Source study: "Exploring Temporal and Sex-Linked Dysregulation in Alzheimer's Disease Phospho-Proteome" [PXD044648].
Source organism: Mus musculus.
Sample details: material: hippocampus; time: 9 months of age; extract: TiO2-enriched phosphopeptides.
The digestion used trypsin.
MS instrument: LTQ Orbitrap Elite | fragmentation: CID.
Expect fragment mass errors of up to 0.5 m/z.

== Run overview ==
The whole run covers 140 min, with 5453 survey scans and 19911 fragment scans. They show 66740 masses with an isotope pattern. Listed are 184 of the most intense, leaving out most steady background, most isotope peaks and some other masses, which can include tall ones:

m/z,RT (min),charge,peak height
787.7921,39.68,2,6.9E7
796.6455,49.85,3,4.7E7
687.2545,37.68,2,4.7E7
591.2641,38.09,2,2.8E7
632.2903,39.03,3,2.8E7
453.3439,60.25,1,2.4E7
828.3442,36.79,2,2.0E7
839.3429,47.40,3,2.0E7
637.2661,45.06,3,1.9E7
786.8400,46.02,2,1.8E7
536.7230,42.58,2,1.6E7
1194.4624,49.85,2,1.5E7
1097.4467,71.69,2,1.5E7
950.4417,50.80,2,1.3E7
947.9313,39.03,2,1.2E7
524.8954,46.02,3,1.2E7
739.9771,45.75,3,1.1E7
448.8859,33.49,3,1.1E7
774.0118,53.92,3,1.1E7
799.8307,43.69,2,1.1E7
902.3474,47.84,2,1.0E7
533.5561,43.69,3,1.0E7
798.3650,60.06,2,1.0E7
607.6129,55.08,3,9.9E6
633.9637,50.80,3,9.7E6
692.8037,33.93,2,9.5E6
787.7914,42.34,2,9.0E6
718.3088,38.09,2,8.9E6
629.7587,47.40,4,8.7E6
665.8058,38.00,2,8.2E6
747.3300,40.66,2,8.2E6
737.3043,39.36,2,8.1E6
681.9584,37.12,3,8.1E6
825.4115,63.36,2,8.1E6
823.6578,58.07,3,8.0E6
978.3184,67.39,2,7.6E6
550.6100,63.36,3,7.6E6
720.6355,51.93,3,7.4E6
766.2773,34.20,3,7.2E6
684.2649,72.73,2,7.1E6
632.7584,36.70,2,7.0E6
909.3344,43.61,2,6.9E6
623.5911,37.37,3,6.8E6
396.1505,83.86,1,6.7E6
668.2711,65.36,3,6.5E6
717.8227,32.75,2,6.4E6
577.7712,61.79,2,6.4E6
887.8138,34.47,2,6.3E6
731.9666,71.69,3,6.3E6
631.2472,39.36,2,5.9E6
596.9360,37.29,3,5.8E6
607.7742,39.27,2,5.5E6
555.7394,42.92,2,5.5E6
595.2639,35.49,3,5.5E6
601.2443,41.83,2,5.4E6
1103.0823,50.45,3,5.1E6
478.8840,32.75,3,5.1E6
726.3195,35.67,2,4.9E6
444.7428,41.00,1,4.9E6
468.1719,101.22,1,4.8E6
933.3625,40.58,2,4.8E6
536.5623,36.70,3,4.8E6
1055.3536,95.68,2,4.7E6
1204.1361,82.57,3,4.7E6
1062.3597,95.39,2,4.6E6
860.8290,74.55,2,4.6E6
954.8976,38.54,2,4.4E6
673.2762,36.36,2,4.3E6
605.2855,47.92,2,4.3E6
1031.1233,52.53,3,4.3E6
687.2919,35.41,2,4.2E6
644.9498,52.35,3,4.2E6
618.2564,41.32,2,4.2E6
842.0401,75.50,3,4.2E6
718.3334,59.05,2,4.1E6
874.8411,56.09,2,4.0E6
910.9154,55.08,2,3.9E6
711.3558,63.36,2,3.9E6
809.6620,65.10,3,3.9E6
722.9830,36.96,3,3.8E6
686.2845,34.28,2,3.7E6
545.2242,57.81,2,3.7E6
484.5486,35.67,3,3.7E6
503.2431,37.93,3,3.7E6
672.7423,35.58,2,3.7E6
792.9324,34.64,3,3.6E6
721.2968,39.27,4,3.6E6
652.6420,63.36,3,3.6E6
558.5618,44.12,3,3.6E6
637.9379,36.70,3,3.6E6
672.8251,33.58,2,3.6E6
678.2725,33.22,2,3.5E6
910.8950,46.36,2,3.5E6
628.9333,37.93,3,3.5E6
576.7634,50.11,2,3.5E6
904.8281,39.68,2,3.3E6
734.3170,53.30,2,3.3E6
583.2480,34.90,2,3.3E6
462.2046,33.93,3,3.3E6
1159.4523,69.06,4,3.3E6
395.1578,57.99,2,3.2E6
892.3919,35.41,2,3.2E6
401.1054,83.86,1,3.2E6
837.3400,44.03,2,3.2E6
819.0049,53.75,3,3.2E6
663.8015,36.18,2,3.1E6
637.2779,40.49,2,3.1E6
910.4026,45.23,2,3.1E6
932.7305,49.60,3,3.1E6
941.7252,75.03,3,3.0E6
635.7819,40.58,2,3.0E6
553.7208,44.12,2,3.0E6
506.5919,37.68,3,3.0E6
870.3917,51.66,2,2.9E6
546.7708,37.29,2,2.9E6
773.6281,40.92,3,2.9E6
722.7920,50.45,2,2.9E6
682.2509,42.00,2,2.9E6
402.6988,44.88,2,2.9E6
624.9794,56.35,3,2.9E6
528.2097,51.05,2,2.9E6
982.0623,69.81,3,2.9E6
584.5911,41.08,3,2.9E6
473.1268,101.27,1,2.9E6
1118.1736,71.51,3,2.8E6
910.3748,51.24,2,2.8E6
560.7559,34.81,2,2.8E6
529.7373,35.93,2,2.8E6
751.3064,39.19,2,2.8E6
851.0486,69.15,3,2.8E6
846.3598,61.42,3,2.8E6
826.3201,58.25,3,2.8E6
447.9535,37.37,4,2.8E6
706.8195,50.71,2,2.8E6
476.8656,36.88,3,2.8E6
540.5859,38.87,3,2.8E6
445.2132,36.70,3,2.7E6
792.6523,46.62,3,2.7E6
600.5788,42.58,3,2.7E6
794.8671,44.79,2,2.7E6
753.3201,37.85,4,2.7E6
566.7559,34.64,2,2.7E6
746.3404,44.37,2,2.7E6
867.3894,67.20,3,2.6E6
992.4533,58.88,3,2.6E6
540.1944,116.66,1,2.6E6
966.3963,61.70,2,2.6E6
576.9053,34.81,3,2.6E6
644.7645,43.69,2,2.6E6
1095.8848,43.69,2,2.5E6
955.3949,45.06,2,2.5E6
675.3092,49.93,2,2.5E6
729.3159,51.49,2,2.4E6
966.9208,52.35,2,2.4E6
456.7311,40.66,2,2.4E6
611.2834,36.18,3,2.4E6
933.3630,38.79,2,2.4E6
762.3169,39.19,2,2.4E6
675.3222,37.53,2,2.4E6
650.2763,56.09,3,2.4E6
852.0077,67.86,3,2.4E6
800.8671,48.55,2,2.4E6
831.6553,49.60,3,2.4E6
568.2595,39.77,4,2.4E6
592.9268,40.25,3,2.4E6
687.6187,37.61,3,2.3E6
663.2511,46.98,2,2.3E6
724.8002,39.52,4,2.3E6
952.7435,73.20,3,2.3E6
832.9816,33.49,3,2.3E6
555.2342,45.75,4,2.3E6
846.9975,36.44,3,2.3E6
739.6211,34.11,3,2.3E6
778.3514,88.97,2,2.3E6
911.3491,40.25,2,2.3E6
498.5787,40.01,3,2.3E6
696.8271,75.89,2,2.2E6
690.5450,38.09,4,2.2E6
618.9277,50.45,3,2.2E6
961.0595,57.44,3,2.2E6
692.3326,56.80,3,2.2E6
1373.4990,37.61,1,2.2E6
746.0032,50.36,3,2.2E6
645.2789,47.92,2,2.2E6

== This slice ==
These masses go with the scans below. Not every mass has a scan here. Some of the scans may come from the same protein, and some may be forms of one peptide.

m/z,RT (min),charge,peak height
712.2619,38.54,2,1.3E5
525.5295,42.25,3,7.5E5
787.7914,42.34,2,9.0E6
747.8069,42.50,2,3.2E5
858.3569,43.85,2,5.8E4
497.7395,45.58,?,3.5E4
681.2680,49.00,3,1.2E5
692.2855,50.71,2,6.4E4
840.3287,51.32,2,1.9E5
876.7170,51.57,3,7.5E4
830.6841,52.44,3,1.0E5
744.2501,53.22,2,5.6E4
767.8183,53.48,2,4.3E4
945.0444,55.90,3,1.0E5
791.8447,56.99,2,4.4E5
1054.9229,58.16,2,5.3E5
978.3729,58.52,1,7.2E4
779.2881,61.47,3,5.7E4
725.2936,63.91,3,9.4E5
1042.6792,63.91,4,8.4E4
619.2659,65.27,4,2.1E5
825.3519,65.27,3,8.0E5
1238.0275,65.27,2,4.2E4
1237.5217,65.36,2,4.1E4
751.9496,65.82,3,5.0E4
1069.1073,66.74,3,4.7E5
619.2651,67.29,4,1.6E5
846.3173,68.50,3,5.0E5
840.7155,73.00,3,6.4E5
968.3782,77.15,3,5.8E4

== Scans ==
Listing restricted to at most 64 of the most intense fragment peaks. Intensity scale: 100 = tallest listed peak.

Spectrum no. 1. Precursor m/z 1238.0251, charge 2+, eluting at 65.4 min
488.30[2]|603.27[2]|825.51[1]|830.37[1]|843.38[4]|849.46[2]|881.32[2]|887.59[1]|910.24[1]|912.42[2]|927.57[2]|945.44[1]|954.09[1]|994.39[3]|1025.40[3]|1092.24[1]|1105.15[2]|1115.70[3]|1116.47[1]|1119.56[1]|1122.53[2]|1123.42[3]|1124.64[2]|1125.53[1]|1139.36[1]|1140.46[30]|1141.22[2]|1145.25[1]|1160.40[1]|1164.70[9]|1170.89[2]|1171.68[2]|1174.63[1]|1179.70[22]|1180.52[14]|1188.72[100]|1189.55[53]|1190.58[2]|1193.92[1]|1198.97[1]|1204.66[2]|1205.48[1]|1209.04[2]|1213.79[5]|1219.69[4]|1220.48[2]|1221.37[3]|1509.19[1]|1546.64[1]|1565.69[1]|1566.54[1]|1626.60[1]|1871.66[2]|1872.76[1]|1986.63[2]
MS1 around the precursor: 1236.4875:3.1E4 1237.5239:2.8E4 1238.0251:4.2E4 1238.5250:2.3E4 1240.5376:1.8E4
Interpreted peaks:
849.46 → y7
1025.40 → b9
1164.70 → b20²⁺
1204.66 → y10-H2O
927.57 → b9-H3PO4
994.39 → b18-H3PO4²⁺
1115.70 → b20-H3PO4²⁺
1188.72 → p-H3PO4²⁺
Proposed peptide: RES[+79.9663]VVSGDDRAEEDMDDVLEK picked at isotope +1 - 65%; alternatively RESVVS[+79.9663]GDDRAEEDMDDVLEK picked at isotope +1 - 20%
Too few site-determining ions to place the modification firmly.
From: Microtubule-associated protein 1B (Map1b, P14873)

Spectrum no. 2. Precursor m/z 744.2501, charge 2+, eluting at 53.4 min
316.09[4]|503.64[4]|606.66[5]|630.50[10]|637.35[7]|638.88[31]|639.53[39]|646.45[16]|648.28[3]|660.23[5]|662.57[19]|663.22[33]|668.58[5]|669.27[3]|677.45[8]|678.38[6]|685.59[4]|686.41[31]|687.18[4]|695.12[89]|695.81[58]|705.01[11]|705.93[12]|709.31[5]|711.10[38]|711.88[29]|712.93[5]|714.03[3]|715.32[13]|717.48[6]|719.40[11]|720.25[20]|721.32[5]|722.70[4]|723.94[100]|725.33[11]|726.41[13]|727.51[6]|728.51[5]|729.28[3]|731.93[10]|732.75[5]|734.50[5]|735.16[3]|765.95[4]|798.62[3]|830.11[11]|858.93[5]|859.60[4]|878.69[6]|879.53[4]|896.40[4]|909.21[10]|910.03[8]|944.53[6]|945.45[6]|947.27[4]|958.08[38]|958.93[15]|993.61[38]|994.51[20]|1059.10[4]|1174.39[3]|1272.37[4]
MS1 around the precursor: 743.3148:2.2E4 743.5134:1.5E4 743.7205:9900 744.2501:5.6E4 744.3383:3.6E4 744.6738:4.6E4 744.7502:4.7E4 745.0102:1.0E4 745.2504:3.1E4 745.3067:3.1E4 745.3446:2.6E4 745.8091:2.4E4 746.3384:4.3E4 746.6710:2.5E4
Interpreted peaks:
947.27 → y7
909.21 → b8
648.28 → y5-H3PO4
1174.39 → y10-H2O
725.33 → b7-NH3
695.12 → p-H3PO4²⁺
Proposed peptide: S[+79.9663]QGSTSNS[+79.9663]DWMK - 75%; alternatively S[+79.9663]QGSTS[+79.9663]NSDWMK - 5%
Too few site-determining ions to place the modification firmly.
From: Microtubule-associated protein 1B (Map1b, P14873)

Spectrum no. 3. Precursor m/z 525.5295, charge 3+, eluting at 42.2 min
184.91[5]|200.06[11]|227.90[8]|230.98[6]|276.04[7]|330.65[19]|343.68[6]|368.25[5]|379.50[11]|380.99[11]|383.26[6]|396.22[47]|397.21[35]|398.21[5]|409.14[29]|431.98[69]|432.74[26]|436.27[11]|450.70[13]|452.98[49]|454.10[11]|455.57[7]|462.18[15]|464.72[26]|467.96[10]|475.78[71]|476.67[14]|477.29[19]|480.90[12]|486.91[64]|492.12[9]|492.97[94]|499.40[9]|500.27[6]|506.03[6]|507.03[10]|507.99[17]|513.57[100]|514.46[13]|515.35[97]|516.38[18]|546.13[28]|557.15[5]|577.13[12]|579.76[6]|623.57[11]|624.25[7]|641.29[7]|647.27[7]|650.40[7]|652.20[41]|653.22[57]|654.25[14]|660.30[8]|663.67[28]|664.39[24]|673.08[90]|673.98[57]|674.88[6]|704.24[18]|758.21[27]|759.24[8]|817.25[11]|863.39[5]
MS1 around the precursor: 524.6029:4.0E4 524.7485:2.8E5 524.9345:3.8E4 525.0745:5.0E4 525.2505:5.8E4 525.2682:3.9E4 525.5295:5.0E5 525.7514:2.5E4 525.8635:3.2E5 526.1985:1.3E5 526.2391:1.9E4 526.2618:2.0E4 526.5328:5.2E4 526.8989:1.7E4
Interpreted peaks:
276.04 → y2 +EK
462.18 → y4 +GE
577.13 → y5 +D
758.21 → y6 +T[+79.9663]
436.27 → y7²⁺ +L
464.72 → y8²⁺ +G
515.35 → y9²⁺ +T
579.76 → y10²⁺ +E
673.08 → y12²⁺ +DA
230.98 → b2 +DD
546.13 → b5 +DAE
647.27 → b6 +T
704.24 → b7 +G
817.25 → b8 +L
409.14 → b8²⁺
557.15 → b10²⁺ +T[+79.9663]D
650.40 → b12²⁺ +GE
660.30 → y6-H3PO4
343.68 → b7-H2O²⁺
450.70 → b9-H3PO4²⁺
641.29 → b12-H2O²⁺
492.97 → p-H3PO4³⁺
759.24 → y6+i
Proposed peptide: DDDAETGLT[+79.9663]DGEEK - 99%
From: Synaptotagmin-1 (Syt1, P46096)

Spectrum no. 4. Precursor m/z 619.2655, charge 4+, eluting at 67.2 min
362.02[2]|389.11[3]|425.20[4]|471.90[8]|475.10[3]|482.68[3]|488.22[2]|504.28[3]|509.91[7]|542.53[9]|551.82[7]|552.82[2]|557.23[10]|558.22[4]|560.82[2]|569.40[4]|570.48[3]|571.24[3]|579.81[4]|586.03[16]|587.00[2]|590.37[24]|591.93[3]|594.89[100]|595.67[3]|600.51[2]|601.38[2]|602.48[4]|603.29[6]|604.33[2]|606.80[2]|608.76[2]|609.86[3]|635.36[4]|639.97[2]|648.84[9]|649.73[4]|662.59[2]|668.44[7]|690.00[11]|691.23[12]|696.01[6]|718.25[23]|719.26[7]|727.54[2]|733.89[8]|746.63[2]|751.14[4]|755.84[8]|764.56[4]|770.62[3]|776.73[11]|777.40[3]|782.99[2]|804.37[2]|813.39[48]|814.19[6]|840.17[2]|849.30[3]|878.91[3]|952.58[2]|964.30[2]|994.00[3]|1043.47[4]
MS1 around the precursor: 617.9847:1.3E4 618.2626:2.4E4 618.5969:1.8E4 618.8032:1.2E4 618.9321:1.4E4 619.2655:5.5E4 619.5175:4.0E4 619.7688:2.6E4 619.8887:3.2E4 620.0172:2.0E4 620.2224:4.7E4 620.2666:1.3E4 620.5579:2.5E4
Interpreted peaks:
389.11 → y3 +LEK
603.29 → y5 +DV
718.25 → y6 +D
849.30 → y7 +M
571.24 → b5
691.23 → b12²⁺
755.84 → b13²⁺ +E
813.39 → b14²⁺ +D
878.91 → b15²⁺ +M
776.73 → b20³⁺
690.00 → b18-H2O³⁺
542.53 → b10-H3PO4²⁺ or b14³⁺
594.89 → p-H3PO4⁴⁺
604.33 → y5+i
719.26 → y6+i
Proposed peptide: RESVVS[+79.9663]GDDRAEEDMDDVLEK - 90%; alternatively RES[+79.9663]VVSGDDRAEEDMDDVLEK - 5%
Too few site-determining ions to place the modification firmly.
From: Microtubule-associated protein 1B (Map1b, P14873)

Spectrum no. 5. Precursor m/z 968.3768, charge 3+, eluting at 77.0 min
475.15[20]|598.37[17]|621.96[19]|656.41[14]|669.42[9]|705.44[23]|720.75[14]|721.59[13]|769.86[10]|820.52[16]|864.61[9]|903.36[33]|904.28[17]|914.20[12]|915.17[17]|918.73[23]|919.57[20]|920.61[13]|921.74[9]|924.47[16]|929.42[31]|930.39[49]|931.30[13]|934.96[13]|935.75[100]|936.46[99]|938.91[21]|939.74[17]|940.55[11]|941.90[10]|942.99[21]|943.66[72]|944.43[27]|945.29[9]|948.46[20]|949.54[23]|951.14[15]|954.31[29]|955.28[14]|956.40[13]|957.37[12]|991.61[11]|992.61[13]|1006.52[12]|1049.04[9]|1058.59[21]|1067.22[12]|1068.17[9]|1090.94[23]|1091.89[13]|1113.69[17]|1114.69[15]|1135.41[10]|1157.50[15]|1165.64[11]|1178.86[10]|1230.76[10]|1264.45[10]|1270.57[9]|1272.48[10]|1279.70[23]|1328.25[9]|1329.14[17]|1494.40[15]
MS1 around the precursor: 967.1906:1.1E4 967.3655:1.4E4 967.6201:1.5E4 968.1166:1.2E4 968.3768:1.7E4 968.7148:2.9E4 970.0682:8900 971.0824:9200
Interpreted peaks:
475.15 → y4
621.96 → y10²⁺
705.44 → y11²⁺ +S[+79.9663]
769.86 → y12²⁺ +E
820.52 → y13²⁺ +T
949.54 → y15²⁺ +EE
1178.86 → y19²⁺
1135.41 → b10
1264.45 → b11 +E
1494.40 → b13 +TE
1165.64 → b19²⁺
1006.52 → y16²⁺ or b9
1279.70 → y21²⁺ or b22-H3PO4²⁺
935.75 → p-H3PO4³⁺
Proposed peptide: DVMSDETNNEETES[+79.9663]PS[+79.9663]QEFVNITK - 98%
From: Microtubule-associated protein 1B (Map1b, P14873)

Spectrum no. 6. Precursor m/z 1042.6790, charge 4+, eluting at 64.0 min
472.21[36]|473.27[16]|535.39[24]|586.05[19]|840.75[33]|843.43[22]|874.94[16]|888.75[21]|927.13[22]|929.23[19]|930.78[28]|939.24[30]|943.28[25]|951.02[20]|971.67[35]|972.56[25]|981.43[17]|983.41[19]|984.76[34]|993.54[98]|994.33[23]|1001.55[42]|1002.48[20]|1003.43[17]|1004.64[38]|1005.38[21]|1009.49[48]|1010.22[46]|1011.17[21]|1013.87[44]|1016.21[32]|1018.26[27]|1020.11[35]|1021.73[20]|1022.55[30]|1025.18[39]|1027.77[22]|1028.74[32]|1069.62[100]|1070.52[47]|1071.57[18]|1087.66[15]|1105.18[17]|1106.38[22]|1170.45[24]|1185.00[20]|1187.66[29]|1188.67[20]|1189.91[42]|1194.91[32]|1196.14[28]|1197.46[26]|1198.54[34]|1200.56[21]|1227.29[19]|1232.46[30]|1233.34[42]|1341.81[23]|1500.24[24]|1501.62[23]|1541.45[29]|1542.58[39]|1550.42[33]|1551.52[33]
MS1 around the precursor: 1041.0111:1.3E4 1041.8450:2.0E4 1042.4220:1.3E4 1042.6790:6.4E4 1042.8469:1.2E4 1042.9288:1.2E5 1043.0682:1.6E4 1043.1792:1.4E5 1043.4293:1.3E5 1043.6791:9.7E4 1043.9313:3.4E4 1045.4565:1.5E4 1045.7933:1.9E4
Interpreted peaks:
472.21 → y4
843.43 → y7 +ELE
1069.62 → y9 +PE
535.39 → y9²⁺
1170.45 → y10 +T
586.05 → y10²⁺
888.75 → b16²⁺
1105.18 → b20²⁺
1550.42 → b28²⁺
1187.66 → y21-H2O²⁺
1018.26 → p-H3PO4⁴⁺
1070.52 → y9+i
Proposed peptide: ETEVS[+79.9663]KGSAES[+79.9663]PDEGITTTEGEGEC[+57.0215]EQTPEELEPVEK - 15%; alternatively ETEVSKGSAES[+79.9663]PDEGITTTEGEGEC[+57.0215]EQT[+79.9663]PEELEPVEK - 10%; alternatively ETEVSKGS[+79.9663]AES[+79.9663]PDEGITTTEGEGEC[+57.0215]EQTPEELEPVEK - 10%; alternatively ET[+79.9663]EVSKGSAES[+79.9663]PDEGITTTEGEGEC[+57.0215]EQTPEELEPVEK - 5%
Too few site-determining ions to place the modification firmly.
From: Microtubule-associated protein 1B (Map1b, P14873), if the peptide is right

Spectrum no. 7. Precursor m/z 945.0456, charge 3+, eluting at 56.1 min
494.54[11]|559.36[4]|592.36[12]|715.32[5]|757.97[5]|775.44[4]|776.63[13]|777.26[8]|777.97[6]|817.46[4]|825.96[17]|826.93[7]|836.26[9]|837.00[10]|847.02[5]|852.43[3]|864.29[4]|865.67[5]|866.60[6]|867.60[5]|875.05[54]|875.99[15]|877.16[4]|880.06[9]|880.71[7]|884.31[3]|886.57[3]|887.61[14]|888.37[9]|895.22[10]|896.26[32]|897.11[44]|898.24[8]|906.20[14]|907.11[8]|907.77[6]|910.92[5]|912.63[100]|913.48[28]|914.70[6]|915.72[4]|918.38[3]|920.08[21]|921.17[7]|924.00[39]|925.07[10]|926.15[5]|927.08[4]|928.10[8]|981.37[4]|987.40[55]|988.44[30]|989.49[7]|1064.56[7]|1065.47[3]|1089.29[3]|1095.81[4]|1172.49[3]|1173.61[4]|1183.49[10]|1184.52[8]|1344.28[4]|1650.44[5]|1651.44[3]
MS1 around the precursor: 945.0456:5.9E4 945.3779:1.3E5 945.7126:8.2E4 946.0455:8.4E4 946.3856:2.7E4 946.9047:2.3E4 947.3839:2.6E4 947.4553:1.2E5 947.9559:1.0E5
Interpreted peaks:
559.36 → y5
775.44 → y7 +SE
987.40 → y9 +PD
494.54 → y9²⁺
1183.49 → y11 +PV
592.36 → y11²⁺
836.26 → y15²⁺
920.08 → y16²⁺ +S[+79.9663]
1173.61 → y20²⁺
715.32 → b6
1650.44 → b13
924.00 → b15²⁺ +PV
1344.28 → b23²⁺
864.29 → b7-H2O
981.37 → b17-H3PO4²⁺
1089.29 → b19-H3PO4²⁺
1172.49 → b20-H2O²⁺
776.63 → b13-H3PO4²⁺ or y20-H2O³⁺
825.96 → b13²⁺ or y21³⁺
912.63 → p-H3PO4³⁺
988.44 → y9+i
1184.52 → y11+i
1651.44 → b13+i
Proposed peptide: DENERAS[+79.9663]LS[+79.9663]PM[+15.9949]DEPVPDSESPVEK - 90%
From: Microtubule-associated protein 1B (Map1b, P14873)

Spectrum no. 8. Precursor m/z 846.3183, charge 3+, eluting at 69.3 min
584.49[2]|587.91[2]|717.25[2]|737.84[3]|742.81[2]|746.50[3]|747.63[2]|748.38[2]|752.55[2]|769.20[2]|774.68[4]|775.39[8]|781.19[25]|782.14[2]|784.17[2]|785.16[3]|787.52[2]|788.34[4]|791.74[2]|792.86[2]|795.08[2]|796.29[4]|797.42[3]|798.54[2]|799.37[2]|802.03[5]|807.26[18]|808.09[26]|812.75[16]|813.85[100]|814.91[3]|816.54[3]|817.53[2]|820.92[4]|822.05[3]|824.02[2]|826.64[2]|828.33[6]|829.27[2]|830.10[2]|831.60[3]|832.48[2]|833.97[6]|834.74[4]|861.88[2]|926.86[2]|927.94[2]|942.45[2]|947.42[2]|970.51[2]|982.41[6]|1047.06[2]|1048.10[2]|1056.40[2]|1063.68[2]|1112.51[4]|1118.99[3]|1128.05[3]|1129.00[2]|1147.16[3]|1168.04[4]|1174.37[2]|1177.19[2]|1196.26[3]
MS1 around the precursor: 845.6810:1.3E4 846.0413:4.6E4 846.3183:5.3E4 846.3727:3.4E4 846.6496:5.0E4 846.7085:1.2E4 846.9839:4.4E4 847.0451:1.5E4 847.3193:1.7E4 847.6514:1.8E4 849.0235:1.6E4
Interpreted peaks:
947.42 → y7
926.86 → y14²⁺
1112.51 → y17²⁺ +LEE
970.51 → b8
1128.05 → y18-H3PO4²⁺
1147.16 → b19-H3PO4²⁺
813.85 → p-H3PO4³⁺
Proposed peptide: IAELEEERS[+79.9663]QGS[+79.9663]TSNS[+79.9663]DWMK - 35%; alternatively IAELEEERS[+79.9663]QGS[+79.9663]TS[+79.9663]NSDWMK - 30%; alternatively IAELEEERS[+79.9663]QGSTS[+79.9663]NS[+79.9663]DWMK - 5%; alternatively IAELEEERS[+79.9663]QGST[+79.9663]SNS[+79.9663]DWMK - 5%
Too few site-determining ions to place the modification firmly.
From: Microtubule-associated protein 1B (Map1b, P14873), if the peptide is right

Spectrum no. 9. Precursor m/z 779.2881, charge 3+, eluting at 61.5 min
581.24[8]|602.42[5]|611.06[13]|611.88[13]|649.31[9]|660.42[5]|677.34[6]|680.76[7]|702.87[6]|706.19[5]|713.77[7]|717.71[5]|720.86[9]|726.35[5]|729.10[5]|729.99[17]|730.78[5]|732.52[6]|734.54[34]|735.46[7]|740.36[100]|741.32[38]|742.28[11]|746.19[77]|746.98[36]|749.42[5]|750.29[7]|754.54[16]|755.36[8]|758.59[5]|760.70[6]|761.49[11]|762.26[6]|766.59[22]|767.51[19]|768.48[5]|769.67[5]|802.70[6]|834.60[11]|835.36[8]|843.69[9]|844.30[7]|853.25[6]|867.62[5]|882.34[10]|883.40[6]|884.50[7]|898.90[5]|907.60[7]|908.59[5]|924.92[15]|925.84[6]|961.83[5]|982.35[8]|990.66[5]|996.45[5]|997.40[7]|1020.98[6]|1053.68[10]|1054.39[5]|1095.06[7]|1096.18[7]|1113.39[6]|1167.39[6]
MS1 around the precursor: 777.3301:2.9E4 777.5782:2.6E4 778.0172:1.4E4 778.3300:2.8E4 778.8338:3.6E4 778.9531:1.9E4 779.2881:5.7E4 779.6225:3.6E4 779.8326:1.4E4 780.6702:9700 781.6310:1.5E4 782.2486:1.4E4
Interpreted peaks: no ion series assigned
Proposed peptide: no confident match

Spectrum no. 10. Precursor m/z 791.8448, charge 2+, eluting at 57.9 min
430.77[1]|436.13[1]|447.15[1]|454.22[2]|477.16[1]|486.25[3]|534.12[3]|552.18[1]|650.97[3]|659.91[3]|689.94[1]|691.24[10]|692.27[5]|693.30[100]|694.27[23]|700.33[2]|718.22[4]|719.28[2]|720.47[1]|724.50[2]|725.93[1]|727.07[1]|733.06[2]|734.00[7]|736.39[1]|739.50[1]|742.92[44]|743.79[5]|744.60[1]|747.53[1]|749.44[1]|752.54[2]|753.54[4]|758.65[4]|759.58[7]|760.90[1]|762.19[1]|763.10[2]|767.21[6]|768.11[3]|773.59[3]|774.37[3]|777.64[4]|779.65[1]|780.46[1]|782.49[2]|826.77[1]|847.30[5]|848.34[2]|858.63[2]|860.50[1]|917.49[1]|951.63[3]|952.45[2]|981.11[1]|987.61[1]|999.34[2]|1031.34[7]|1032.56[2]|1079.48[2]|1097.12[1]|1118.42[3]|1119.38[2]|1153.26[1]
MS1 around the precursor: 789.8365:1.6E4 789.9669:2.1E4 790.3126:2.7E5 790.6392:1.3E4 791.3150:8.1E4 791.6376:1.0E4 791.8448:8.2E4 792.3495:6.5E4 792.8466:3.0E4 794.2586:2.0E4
Interpreted peaks:
486.25 → y4
847.30 → y7 +PPS[+79.9663]
1031.34 → y9 +PS
1118.42 → y10 +S
454.22 → b5-H3PO4
534.12 → b5-H2O
718.22 → b7-H2O
742.92 → p-H3PO4²⁺
719.28 → b7-H2O+i
848.34 → y7+i
1119.38 → y10+i
Proposed peptide: S[+79.9663]PSLSPSPPS[+79.9663]PIEK - 60%; alternatively S[+79.9663]PSLSPS[+79.9663]PPSPIEK - 15%; alternatively SPS[+79.9663]LSPSPPS[+79.9663]PIEK - 10%
Too few site-determining ions to place the modification firmly.
From: Microtubule-associated protein 1B (Map1b, P14873)

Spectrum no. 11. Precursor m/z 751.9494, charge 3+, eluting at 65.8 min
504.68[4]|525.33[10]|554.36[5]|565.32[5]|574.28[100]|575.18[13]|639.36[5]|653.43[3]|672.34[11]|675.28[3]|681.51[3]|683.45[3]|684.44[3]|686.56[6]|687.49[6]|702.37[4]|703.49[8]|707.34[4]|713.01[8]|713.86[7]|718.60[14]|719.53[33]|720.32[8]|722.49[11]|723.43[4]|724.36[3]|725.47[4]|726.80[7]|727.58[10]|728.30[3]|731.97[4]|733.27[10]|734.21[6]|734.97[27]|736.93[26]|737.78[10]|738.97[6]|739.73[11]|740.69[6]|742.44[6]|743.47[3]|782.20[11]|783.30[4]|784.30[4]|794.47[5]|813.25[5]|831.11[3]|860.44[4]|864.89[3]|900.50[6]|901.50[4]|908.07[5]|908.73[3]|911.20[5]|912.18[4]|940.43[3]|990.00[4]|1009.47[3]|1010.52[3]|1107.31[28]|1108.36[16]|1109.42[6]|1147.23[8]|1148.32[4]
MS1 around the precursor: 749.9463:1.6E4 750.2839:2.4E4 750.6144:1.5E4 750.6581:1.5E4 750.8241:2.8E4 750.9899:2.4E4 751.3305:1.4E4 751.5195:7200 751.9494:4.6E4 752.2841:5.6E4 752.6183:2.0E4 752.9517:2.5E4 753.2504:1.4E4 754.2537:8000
Interpreted peaks:
1147.23 → y9
574.28 → y9²⁺
672.34 → y11²⁺ +PV
736.93 → y12²⁺ +E
782.20 → b7
911.20 → b8 +E
1107.31 → b10 +PV
525.33 → y9-H3PO4²⁺
813.25 → b8-H3PO4
719.53 → p-H3PO4³⁺
783.30 → b7+i
1108.36 → b10+i
Proposed peptide: ASLS[+79.9663]PMDEPVPDS[+79.9663]ES[+79.9663]PVEK - 70%; alternatively AS[+79.9663]LSPMDEPVPDS[+79.9663]ES[+79.9663]PVEK - 20%
Too few site-determining ions to place the modification firmly.
From: Microtubule-associated protein 1B (Map1b, P14873)

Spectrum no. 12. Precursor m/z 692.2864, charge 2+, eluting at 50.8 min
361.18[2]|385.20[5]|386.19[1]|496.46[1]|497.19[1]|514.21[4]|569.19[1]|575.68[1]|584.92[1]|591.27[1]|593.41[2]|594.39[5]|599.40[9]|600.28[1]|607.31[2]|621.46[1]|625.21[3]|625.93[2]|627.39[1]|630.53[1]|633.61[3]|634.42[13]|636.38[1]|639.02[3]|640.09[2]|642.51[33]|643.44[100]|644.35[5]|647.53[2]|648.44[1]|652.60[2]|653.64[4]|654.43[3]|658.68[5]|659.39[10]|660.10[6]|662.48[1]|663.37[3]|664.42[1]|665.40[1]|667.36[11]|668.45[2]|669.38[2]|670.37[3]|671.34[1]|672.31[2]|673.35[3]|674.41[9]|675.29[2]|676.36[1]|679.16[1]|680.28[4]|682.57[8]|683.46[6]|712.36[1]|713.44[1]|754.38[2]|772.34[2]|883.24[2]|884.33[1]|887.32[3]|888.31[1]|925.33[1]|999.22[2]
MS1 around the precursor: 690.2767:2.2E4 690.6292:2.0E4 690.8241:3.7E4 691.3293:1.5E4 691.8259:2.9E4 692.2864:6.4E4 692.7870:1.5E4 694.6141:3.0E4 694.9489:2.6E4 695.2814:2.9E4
Interpreted peaks:
385.20 → y3 +PIR
887.32 → y7
625.21 → y5-H2O
643.44 → p-H3PO4²⁺
386.19 → y3+i
888.31 → y7+i
Proposed peptide: SS[+79.9663]LEDEEEPIR - 65%; alternatively S[+79.9663]SLEDEEEPIR - 30%
Too few site-determining ions to place the modification firmly.
From: G-protein coupled receptor-associated sorting protein 1 (Gprasp1, Q5U4C1)

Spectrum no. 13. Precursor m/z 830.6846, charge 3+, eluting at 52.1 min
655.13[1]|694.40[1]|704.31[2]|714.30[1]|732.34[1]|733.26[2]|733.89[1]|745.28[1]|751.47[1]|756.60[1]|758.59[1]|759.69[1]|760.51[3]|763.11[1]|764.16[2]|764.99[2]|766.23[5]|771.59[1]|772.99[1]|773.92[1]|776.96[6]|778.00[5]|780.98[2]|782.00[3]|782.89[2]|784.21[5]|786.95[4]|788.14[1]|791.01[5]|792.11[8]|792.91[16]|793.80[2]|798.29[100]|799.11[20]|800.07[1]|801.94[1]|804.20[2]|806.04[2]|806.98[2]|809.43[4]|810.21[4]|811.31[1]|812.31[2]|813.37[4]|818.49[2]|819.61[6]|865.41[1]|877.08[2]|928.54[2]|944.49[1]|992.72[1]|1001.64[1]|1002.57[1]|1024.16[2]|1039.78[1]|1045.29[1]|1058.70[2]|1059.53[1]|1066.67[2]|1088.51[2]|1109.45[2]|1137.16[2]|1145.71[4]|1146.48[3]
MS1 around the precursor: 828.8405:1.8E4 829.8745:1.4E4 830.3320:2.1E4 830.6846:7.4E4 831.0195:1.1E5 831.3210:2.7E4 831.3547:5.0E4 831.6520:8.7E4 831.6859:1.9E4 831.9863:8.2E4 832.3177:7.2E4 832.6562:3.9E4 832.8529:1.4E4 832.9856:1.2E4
Interpreted peaks:
791.01 → y13²⁺
877.08 → y15²⁺ +GD
813.37 → b14²⁺
798.29 → p-H3PO4³⁺
Proposed peptide: RESVVS[+79.9663]GDDRAEEDM[+15.9949]DDVLEK - 65%; alternatively RES[+79.9663]VVSGDDRAEEDM[+15.9949]DDVLEK - 30%
Too few site-determining ions to place the modification firmly.
From: Microtubule-associated protein 1B (Map1b, P14873)

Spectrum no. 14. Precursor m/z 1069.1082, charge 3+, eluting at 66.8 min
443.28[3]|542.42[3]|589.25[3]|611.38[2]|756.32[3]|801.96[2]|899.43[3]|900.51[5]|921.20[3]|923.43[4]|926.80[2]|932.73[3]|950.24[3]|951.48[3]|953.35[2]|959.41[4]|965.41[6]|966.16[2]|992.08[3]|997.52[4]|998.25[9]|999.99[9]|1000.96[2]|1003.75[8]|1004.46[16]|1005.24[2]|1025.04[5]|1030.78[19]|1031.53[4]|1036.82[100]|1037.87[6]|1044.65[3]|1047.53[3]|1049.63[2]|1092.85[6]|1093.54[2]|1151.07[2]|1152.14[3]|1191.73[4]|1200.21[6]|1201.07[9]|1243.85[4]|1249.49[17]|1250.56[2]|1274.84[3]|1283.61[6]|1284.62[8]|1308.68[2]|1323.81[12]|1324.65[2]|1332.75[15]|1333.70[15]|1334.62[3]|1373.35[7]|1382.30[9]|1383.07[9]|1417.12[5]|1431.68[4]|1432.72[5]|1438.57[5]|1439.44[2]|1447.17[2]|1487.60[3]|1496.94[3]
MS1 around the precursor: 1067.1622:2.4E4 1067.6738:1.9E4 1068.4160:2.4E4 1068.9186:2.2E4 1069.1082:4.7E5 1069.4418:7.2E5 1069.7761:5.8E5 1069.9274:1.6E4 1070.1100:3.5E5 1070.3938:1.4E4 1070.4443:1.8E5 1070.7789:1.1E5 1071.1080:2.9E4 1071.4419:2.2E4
Interpreted peaks:
589.25 → y5
756.32 → y6 +S[+79.9663]
1047.53 → y8 +YQ
999.99 → y17²⁺
1092.85 → y19²⁺ +SV
1249.49 → y22²⁺ +PSQ
1332.75 → y23²⁺ +S[+79.9663]
1382.30 → y24²⁺ +V
1431.68 → y25²⁺ +V
443.28 → b4
542.42 → b5 +V
899.43 → b17²⁺
900.51 → y16-H3PO4²⁺
1200.21 → y22-H3PO4²⁺
1283.61 → y23-H3PO4²⁺
611.38 → b6-H3PO4
923.43 → b9-H3PO4
1004.46 → b9-NH3
1030.78 → b20-H3PO4²⁺
1323.81 → y23-H2O²⁺ or y23-NH3²⁺
1036.82 → p-H3PO4³⁺
Proposed peptide: TLEVVS[+79.9663]PSQSVTGS[+79.9663]AGHTPYYQS[+79.9663]PTDEK - 80%; alternatively TLEVVS[+79.9663]PSQSVTGS[+79.9663]AGHTPYY[+79.9663]QSPTDEK - 5%
Too few site-determining ions to place the modification firmly.
From: Microtubule-associated protein 1B (Map1b, P14873)

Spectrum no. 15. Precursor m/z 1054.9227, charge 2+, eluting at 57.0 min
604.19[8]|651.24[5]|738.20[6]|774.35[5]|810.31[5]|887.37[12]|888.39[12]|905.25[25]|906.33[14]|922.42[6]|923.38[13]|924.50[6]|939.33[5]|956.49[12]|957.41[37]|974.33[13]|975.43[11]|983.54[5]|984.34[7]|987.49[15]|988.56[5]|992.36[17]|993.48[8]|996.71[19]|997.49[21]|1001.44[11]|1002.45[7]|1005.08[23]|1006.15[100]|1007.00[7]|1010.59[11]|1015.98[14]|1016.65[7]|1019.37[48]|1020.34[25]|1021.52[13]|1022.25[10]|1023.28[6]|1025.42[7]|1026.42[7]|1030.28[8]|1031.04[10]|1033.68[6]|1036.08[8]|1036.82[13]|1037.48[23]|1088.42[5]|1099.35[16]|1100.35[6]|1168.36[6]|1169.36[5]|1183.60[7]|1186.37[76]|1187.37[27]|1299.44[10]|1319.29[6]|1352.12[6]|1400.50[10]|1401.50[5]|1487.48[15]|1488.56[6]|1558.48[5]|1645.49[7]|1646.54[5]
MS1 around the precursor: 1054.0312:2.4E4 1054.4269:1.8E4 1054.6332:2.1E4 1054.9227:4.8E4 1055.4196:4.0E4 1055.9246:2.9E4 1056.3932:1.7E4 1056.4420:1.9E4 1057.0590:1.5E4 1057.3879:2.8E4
Interpreted peaks:
651.24 → y5
738.20 → y6 +S
905.25 → y7 +S[+79.9663]
1099.35 → y9 +PP
1186.37 → y10 +S
1299.44 → y11 +I
1400.50 → y12 +T
1487.48 → y13 +S
1558.48 → y14 +A
1645.49 → y15 +S
997.49 → y18²⁺ +YNA
810.31 → b8
923.38 → b9 +I
984.34 → y8-H2O
1001.44 → y9-H3PO4
1088.42 → y10-H3PO4
1168.36 → y10-H2O
774.35 → y15-H3PO4²⁺
604.19 → b6-H2O
992.36 → b10-H2O
1006.15 → p-H3PO4²⁺
924.50 → b9+i
993.48 → b10-H2O+i
1100.35 → y9+i
1187.37 → y10+i
1401.50 → y12+i
1488.56 → y13+i
1646.54 → y15+i
Proposed peptide: DYNASASTISPPS[+79.9663]SMEEDK - 45%; alternatively DYNASASTIS[+79.9663]PPSSMEEDK - 35%; alternatively DYNASASTISPPSS[+79.9663]MEEDK - 15%
Too few site-determining ions to place the modification firmly.
From: Microtubule-associated protein 1B (Map1b, P14873)

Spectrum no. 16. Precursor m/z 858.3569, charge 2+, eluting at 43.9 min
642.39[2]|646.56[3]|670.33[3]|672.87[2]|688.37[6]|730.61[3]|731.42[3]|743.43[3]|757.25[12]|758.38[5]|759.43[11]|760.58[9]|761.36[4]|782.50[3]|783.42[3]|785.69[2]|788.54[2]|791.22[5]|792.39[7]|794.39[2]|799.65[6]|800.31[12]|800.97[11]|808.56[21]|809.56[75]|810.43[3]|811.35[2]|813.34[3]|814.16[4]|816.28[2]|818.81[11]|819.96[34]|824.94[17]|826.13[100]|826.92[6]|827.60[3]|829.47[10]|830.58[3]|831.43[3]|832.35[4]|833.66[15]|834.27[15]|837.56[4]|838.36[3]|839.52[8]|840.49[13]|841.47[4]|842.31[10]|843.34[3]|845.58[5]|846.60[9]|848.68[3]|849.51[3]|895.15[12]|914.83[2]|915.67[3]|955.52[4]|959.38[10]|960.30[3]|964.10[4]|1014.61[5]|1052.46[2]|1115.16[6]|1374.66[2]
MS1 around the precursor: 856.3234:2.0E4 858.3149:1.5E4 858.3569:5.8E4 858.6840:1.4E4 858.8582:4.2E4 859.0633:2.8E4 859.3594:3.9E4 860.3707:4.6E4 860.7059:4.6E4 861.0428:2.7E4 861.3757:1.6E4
Interpreted peaks:
670.33 → y6
757.25 → y7 +S
955.52 → y9 +VV
959.38 → b9
743.43 → b7-H2O
842.31 → b8-H2O
1374.66 → b14-H3PO4
809.56 → p-H3PO4²⁺
960.30 → b9+i
Proposed peptide: [+42.0106]-SEGESQTVVSSGS[+79.9663]DPK - 45%; alternatively [+42.0106]-SEGESQTVVSS[+79.9663]GSDPK - 35%; alternatively [+42.0106]-SEGESQTVVS[+79.9663]SGSDPK - 10%
Too few site-determining ions to place the modification firmly.
From: Nuclear receptor-binding protein (Nrbp1, Q99J45)

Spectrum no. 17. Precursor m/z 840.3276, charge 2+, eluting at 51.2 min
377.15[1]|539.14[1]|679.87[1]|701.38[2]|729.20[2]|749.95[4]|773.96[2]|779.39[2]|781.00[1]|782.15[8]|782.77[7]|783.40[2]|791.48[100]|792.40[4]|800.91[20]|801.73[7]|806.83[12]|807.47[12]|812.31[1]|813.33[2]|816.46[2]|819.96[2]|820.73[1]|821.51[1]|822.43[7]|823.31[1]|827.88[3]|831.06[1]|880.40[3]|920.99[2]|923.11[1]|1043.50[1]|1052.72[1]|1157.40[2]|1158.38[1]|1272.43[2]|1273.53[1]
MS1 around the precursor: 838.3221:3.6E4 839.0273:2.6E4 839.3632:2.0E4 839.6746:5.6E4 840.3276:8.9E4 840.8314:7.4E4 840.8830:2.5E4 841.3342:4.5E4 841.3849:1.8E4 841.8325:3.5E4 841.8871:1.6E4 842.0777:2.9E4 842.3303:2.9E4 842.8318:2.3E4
Interpreted peaks:
880.40 → y7
701.38 → y12²⁺
749.95 → y13²⁺ +P
539.14 → b6-H3PO4
782.15 → b7-H2O
791.48 → p-H3PO4²⁺
Proposed peptide: T[+79.9663]PEDGGYTC[+57.0215]EITEK - 99%
From: Microtubule-associated protein 1B (Map1b, P14873)

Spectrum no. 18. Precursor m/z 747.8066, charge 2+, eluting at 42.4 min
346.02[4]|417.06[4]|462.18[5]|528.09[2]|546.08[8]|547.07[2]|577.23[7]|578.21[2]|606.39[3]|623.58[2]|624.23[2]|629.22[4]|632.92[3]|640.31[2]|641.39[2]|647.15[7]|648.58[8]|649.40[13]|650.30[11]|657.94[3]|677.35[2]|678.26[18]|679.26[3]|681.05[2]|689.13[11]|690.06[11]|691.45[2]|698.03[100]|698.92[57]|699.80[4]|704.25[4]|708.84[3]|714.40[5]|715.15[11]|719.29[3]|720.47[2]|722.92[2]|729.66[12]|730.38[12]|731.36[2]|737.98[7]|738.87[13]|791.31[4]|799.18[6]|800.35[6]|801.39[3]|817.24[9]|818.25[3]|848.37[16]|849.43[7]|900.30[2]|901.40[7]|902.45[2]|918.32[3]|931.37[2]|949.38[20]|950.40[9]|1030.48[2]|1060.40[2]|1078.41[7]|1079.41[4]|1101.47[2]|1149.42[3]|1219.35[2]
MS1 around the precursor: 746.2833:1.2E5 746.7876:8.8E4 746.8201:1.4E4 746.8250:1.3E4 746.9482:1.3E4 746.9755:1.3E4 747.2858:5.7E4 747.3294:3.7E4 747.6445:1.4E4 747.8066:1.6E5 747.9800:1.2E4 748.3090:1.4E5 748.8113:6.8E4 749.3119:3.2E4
Relative to scan 3, this peptide measures about 79.97 Da lighter. The peaks in common include scan 3's b5, b6, b7, b8, y4 and y5. Moved by the same mass: that scan's y6 to 678.26.
Interpreted peaks:
462.18 → y4
577.23 → y5 +D
678.26 → y6 +T
791.31 → y7 +L
848.37 → y8 +G
949.38 → y9 +T
1078.41 → y10 +E
1149.42 → y11 +A
346.02 → b3 +DDD
417.06 → b4 +A
546.08 → b5 +E
647.15 → b6 +T
704.25 → b7 +G
817.24 → b8 +L
918.32 → b9 +T
1219.35 → b12 +DGE
931.37 → y9-H2O
1060.40 → y10-H2O
528.09 → b5-H2O
629.22 → b6-H2O
799.18 → b8-H2O
900.30 → b9-H2O
738.87 → p-H2O²⁺
547.07 → b5+i
578.21 → y5+i
679.26 → y6+i
818.25 → b8+i
849.43 → y8+i
950.40 → y9+i
1079.41 → y10+i
Proposed peptide: DDDAETGLTDGEEK - 99%
From: Synaptotagmin-1 (Syt1, P46096)

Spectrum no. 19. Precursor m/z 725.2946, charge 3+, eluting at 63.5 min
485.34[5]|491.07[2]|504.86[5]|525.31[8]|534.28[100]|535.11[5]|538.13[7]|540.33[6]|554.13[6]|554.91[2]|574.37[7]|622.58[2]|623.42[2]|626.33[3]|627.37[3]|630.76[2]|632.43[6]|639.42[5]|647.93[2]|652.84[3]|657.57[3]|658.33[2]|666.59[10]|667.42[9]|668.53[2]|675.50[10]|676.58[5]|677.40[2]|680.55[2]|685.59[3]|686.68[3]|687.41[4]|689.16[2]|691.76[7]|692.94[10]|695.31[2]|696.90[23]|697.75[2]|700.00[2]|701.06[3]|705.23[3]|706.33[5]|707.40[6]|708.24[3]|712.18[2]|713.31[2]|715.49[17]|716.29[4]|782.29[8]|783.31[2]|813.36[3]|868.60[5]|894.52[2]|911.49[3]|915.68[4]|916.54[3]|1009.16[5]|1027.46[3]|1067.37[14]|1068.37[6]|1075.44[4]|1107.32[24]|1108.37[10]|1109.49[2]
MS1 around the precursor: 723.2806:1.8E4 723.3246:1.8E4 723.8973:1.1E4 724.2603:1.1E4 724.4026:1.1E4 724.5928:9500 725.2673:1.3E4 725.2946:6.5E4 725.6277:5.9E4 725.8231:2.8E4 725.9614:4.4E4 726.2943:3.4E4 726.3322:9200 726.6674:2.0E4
Interpreted peaks:
1067.37 → y9
534.28 → y9²⁺
696.90 → y12²⁺ +EPV
782.29 → b7
1107.32 → b10 +EPV
813.36 → b8-H3PO4
692.94 → p-H3PO4³⁺
783.31 → b7+i
1068.37 → y9+i
1108.37 → b10+i
Proposed peptide: ASLS[+79.9663]PMDEPVPDSES[+79.9663]PVEK - 65%; alternatively AS[+79.9663]LSPMDEPVPDSES[+79.9663]PVEK - 20%
Too few site-determining ions to place the modification firmly.
From: Microtubule-associated protein 1B (Map1b, P14873)

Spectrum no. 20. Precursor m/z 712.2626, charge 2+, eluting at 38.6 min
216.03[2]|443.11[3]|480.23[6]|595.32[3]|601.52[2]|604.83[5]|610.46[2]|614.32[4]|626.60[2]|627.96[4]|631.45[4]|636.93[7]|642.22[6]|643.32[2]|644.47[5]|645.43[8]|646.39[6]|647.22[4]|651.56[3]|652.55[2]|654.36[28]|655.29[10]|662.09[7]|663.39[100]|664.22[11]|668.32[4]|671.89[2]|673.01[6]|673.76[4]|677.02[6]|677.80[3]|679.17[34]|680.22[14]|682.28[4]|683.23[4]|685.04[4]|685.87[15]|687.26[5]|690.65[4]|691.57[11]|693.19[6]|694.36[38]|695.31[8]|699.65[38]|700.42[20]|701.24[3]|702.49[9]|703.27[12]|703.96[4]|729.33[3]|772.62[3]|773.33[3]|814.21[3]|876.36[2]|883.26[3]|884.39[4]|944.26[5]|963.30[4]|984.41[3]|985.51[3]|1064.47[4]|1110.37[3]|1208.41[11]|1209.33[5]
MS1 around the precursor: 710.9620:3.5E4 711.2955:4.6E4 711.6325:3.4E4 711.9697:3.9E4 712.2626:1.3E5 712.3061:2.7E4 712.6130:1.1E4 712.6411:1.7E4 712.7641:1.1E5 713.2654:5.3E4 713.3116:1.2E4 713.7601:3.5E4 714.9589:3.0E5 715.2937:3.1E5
Interpreted peaks:
480.23 → y3 +WM[+15.9949]K
595.32 → y4 +D
682.28 → y5 +S
963.30 → y7 +S[+79.9663]N
1064.47 → y8 +T
1208.41 → y10 +GS
604.83 → y10²⁺
216.03 → b2 +SQ
944.26 → b9
1110.37 → y10-H3PO4
443.11 → b5-H2O
663.39 → p-H3PO4²⁺
703.27 → p-H2O²⁺
1209.33 → y10+i
Proposed peptide: SQGSTS[+79.9663]NSDWM[+15.9949]K - 30%; alternatively SQGSTSNS[+79.9663]DWM[+15.9949]K - 30%; alternatively SQGS[+79.9663]TSNSDWM[+15.9949]K - 25%; alternatively SQGST[+79.9663]SNSDWM[+15.9949]K - 10%
Too few site-determining ions to place the modification firmly.
From: Microtubule-associated protein 1B (Map1b, P14873)

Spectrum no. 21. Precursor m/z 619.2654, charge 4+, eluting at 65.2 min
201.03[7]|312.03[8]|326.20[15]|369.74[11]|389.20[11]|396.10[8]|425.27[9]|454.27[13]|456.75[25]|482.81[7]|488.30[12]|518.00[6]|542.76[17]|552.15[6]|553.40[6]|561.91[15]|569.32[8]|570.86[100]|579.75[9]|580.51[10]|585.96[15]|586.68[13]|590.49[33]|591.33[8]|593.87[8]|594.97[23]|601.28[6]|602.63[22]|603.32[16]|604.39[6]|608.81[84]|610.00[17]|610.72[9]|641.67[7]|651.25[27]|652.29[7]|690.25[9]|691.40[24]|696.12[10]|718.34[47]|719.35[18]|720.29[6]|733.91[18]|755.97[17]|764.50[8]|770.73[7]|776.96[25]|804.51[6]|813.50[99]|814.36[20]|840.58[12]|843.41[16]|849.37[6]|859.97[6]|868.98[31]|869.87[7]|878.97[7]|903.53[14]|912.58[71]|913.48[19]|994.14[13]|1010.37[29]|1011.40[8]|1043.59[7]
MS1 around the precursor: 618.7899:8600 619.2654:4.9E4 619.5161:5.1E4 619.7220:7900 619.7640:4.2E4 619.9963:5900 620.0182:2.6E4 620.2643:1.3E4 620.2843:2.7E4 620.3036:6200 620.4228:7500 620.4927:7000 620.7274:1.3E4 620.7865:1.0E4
The same precursor as scan 4, but 2 min earlier. A modification may sit on another residue here, which would move the fragments between the two sites. Recurring here: scan 4's b13²⁺, b14²⁺, b15²⁺, b20³⁺, y3, y5, y6 and y7.
Interpreted peaks:
389.20 → y3 +LEK
488.30 → y4 +V
603.32 → y5 +D
718.34 → y6 +D
849.37 → y7 +M
482.81 → y8²⁺ +D
840.58 → y14²⁺
868.98 → y15²⁺ +G
579.75 → y15³⁺
912.58 → y16²⁺ +S
608.81 → y16³⁺
552.15 → b4
651.25 → b5 +V
326.20 → b5²⁺
369.74 → b6²⁺ +S
691.40 → b12²⁺
755.97 → b13²⁺ +E
813.50 → b14²⁺ +D
878.97 → b15²⁺ +M
994.14 → b17²⁺ +DD
1043.59 → b18²⁺ +V
696.12 → b18³⁺
733.91 → b19³⁺ +L
776.96 → b20³⁺ +E
859.97 → y15-H2O²⁺
903.53 → y16-H2O²⁺
454.27 → b4-H3PO4
553.40 → b5-H3PO4
764.50 → b14-H3PO4²⁺
804.51 → b14-H2O²⁺
425.27 → y7²⁺ or a3
542.76 → b14³⁺ or b10-H3PO4²⁺
594.97 → p-H3PO4⁴⁺
604.39 → y5+i
652.29 → b5+i
719.35 → y6+i
Proposed peptide: RES[+79.9663]VVSGDDRAEEDMDDVLEK - 99%
From: Microtubule-associated protein 1B (Map1b, P14873)

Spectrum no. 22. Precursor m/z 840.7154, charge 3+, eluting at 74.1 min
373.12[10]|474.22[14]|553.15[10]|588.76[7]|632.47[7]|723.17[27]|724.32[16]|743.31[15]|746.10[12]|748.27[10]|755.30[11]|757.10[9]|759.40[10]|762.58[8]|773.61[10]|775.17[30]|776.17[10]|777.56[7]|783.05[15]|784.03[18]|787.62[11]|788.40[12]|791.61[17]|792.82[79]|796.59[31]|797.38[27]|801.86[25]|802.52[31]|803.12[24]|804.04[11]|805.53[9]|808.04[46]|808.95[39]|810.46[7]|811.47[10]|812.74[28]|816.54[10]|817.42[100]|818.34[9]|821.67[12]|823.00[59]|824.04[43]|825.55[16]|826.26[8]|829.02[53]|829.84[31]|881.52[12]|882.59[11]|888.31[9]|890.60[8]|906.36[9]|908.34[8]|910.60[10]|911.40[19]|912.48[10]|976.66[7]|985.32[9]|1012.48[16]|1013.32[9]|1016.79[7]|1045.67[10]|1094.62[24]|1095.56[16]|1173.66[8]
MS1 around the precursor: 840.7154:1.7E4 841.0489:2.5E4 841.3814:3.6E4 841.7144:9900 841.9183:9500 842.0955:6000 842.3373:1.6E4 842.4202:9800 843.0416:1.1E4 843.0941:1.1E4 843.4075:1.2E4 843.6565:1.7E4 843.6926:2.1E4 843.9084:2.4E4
Interpreted peaks:
553.15 → y4
723.17 → y6 +GL
911.40 → y8 +ST
1012.48 → y9 +T
802.52 → y14²⁺
910.60 → y16²⁺ +ES
1094.62 → y19²⁺ +PDR
805.53 → b14²⁺
373.12 → y3-NH3
1016.79 → b19-H3PO4²⁺
1045.67 → y19-H3PO4²⁺ or y18²⁺
808.04 → p-H3PO4³⁺
724.32 → y6+i
912.48 → y8+i
1013.32 → y9+i
Proposed peptide: QGFPDRESPVS[+79.9663]DLTSTGLYQDK - 60%; alternatively QGFPDRES[+79.9663]PVSDLTSTGLYQDK - 25%
Too few site-determining ions to place the modification firmly.
From: Microtubule-associated protein 1B (Map1b, P14873)

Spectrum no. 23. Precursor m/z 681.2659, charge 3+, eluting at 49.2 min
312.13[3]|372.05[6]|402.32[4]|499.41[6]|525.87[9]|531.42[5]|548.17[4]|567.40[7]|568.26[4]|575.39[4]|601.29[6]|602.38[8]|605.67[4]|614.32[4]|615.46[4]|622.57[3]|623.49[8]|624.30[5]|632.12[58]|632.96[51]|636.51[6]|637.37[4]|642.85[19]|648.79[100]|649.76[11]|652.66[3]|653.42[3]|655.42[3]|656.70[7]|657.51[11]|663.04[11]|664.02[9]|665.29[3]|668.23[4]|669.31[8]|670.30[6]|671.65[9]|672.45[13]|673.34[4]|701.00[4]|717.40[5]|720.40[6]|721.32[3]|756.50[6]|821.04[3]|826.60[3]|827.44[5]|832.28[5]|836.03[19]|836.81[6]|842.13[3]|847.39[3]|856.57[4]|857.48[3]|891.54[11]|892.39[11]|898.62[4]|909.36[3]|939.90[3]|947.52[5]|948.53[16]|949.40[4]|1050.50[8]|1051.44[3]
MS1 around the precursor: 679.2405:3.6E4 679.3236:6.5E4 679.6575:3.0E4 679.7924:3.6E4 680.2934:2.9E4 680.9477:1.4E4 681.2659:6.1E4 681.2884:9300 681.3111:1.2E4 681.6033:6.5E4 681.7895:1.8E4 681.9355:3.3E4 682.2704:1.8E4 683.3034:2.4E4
Interpreted peaks:
402.32 → y4
531.42 → y5 +E
602.38 → y6 +A
717.40 → y7 +D
832.28 → y8 +D
947.52 → y9 +D
567.40 → y11²⁺ +GE
632.12 → y12²⁺ +E
836.03 → y16²⁺
372.05 → b3 +DQQ
909.36 → b8
663.04 → b12²⁺
948.53 → b18²⁺
671.65 → b13-H3PO4²⁺
648.79 → p-H3PO4³⁺
Proposed peptide: DQQPS[+79.9663]GSEGEDDDAEAALK - 80%; alternatively DQQPSGS[+79.9663]EGEDDDAEAALK - 20%
Too few site-determining ions to place the modification firmly.
From: THUMP domain-containing protein 1 (Thumpd1, Q99J36)

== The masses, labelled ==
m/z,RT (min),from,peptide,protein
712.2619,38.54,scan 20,SQGSTS[+79.9663]NSDWM[+15.9949]K (site uncertain),Map1b
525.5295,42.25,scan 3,DDDAETGLT[+79.9663]DGEEK,Syt1
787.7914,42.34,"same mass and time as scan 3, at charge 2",DDDAETGLT[+79.9663]DGEEK,Syt1
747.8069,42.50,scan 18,DDDAETGLTDGEEK,Syt1
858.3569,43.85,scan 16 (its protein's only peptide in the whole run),[+42.0106]-SEGESQTVVSSGS[+79.9663]DPK (site uncertain),Nrbp1 (rests on one peptide)
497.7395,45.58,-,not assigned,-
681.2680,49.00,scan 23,DQQPS[+79.9663]GSEGEDDDAEAALK (site uncertain),Thumpd1
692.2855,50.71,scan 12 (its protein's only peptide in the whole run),SS[+79.9663]LEDEEEPIR (site uncertain),Gprasp1 (rests on one peptide)
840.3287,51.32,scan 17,T[+79.9663]PEDGGYTC[+57.0215]EITEK,Map1b
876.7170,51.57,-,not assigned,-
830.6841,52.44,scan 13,RESVVS[+79.9663]GDDRAEEDM[+15.9949]DDVLEK (site uncertain),Map1b
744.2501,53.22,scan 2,S[+79.9663]QGSTSNS[+79.9663]DWMK (site uncertain),Map1b
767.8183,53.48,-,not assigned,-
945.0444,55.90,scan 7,DENERAS[+79.9663]LS[+79.9663]PM[+15.9949]DEPVPDSESPVEK,Map1b
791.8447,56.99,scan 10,S[+79.9663]PSLSPSPPS[+79.9663]PIEK (site uncertain),Map1b
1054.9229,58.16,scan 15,DYNASASTISPPS[+79.9663]SMEEDK (site uncertain),Map1b
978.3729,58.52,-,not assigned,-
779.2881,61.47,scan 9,not assigned,-
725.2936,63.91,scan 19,ASLS[+79.9663]PMDEPVPDSES[+79.9663]PVEK (site uncertain),Map1b
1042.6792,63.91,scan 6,ETEVS[+79.9663]KGSAES[+79.9663]PDEGITTTEGEGEC[+57.0215]EQTPEELEPVEK (only a guess),"Map1b, if the peptide is right"
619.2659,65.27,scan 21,RES[+79.9663]VVSGDDRAEEDMDDVLEK,Map1b
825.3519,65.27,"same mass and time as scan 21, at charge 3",RES[+79.9663]VVSGDDRAEEDMDDVLEK,Map1b
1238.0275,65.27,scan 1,RES[+79.9663]VVSGDDRAEEDMDDVLEK picked at isotope +1 (site uncertain),Map1b
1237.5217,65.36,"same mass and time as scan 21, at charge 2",RES[+79.9663]VVSGDDRAEEDMDDVLEK,Map1b
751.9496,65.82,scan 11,ASLS[+79.9663]PMDEPVPDS[+79.9663]ES[+79.9663]PVEK (site uncertain),Map1b
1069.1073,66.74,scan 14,TLEVVS[+79.9663]PSQSVTGS[+79.9663]AGHTPYYQS[+79.9663]PTDEK (site uncertain),Map1b
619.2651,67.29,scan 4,RESVVS[+79.9663]GDDRAEEDMDDVLEK (site uncertain),Map1b
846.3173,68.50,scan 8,IAELEEERS[+79.9663]QGS[+79.9663]TSNS[+79.9663]DWMK (only a guess),"Map1b, if the peptide is right"
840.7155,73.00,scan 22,QGFPDRESPVS[+79.9663]DLTSTGLYQDK (site uncertain),Map1b
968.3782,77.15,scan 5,DVMSDETNNEETES[+79.9663]PS[+79.9663]QEFVNITK,Map1b

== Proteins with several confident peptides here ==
- Scans 1, 2, 4, 5, 7, 10, 11, 13, 14, 15, 17, 19, 20, 21 and 22: 10 peptides of Microtubule-associated protein 1B (Map1b, P14873). These scans cover residues 336-347, 987-1007, 1138-1161, 1195-1213, 1251-1264, 1312-1339, 1365-1388, 1431-1452 and 1928-1941 of its 2464 residues. Scans 6 and 8 may belong here too.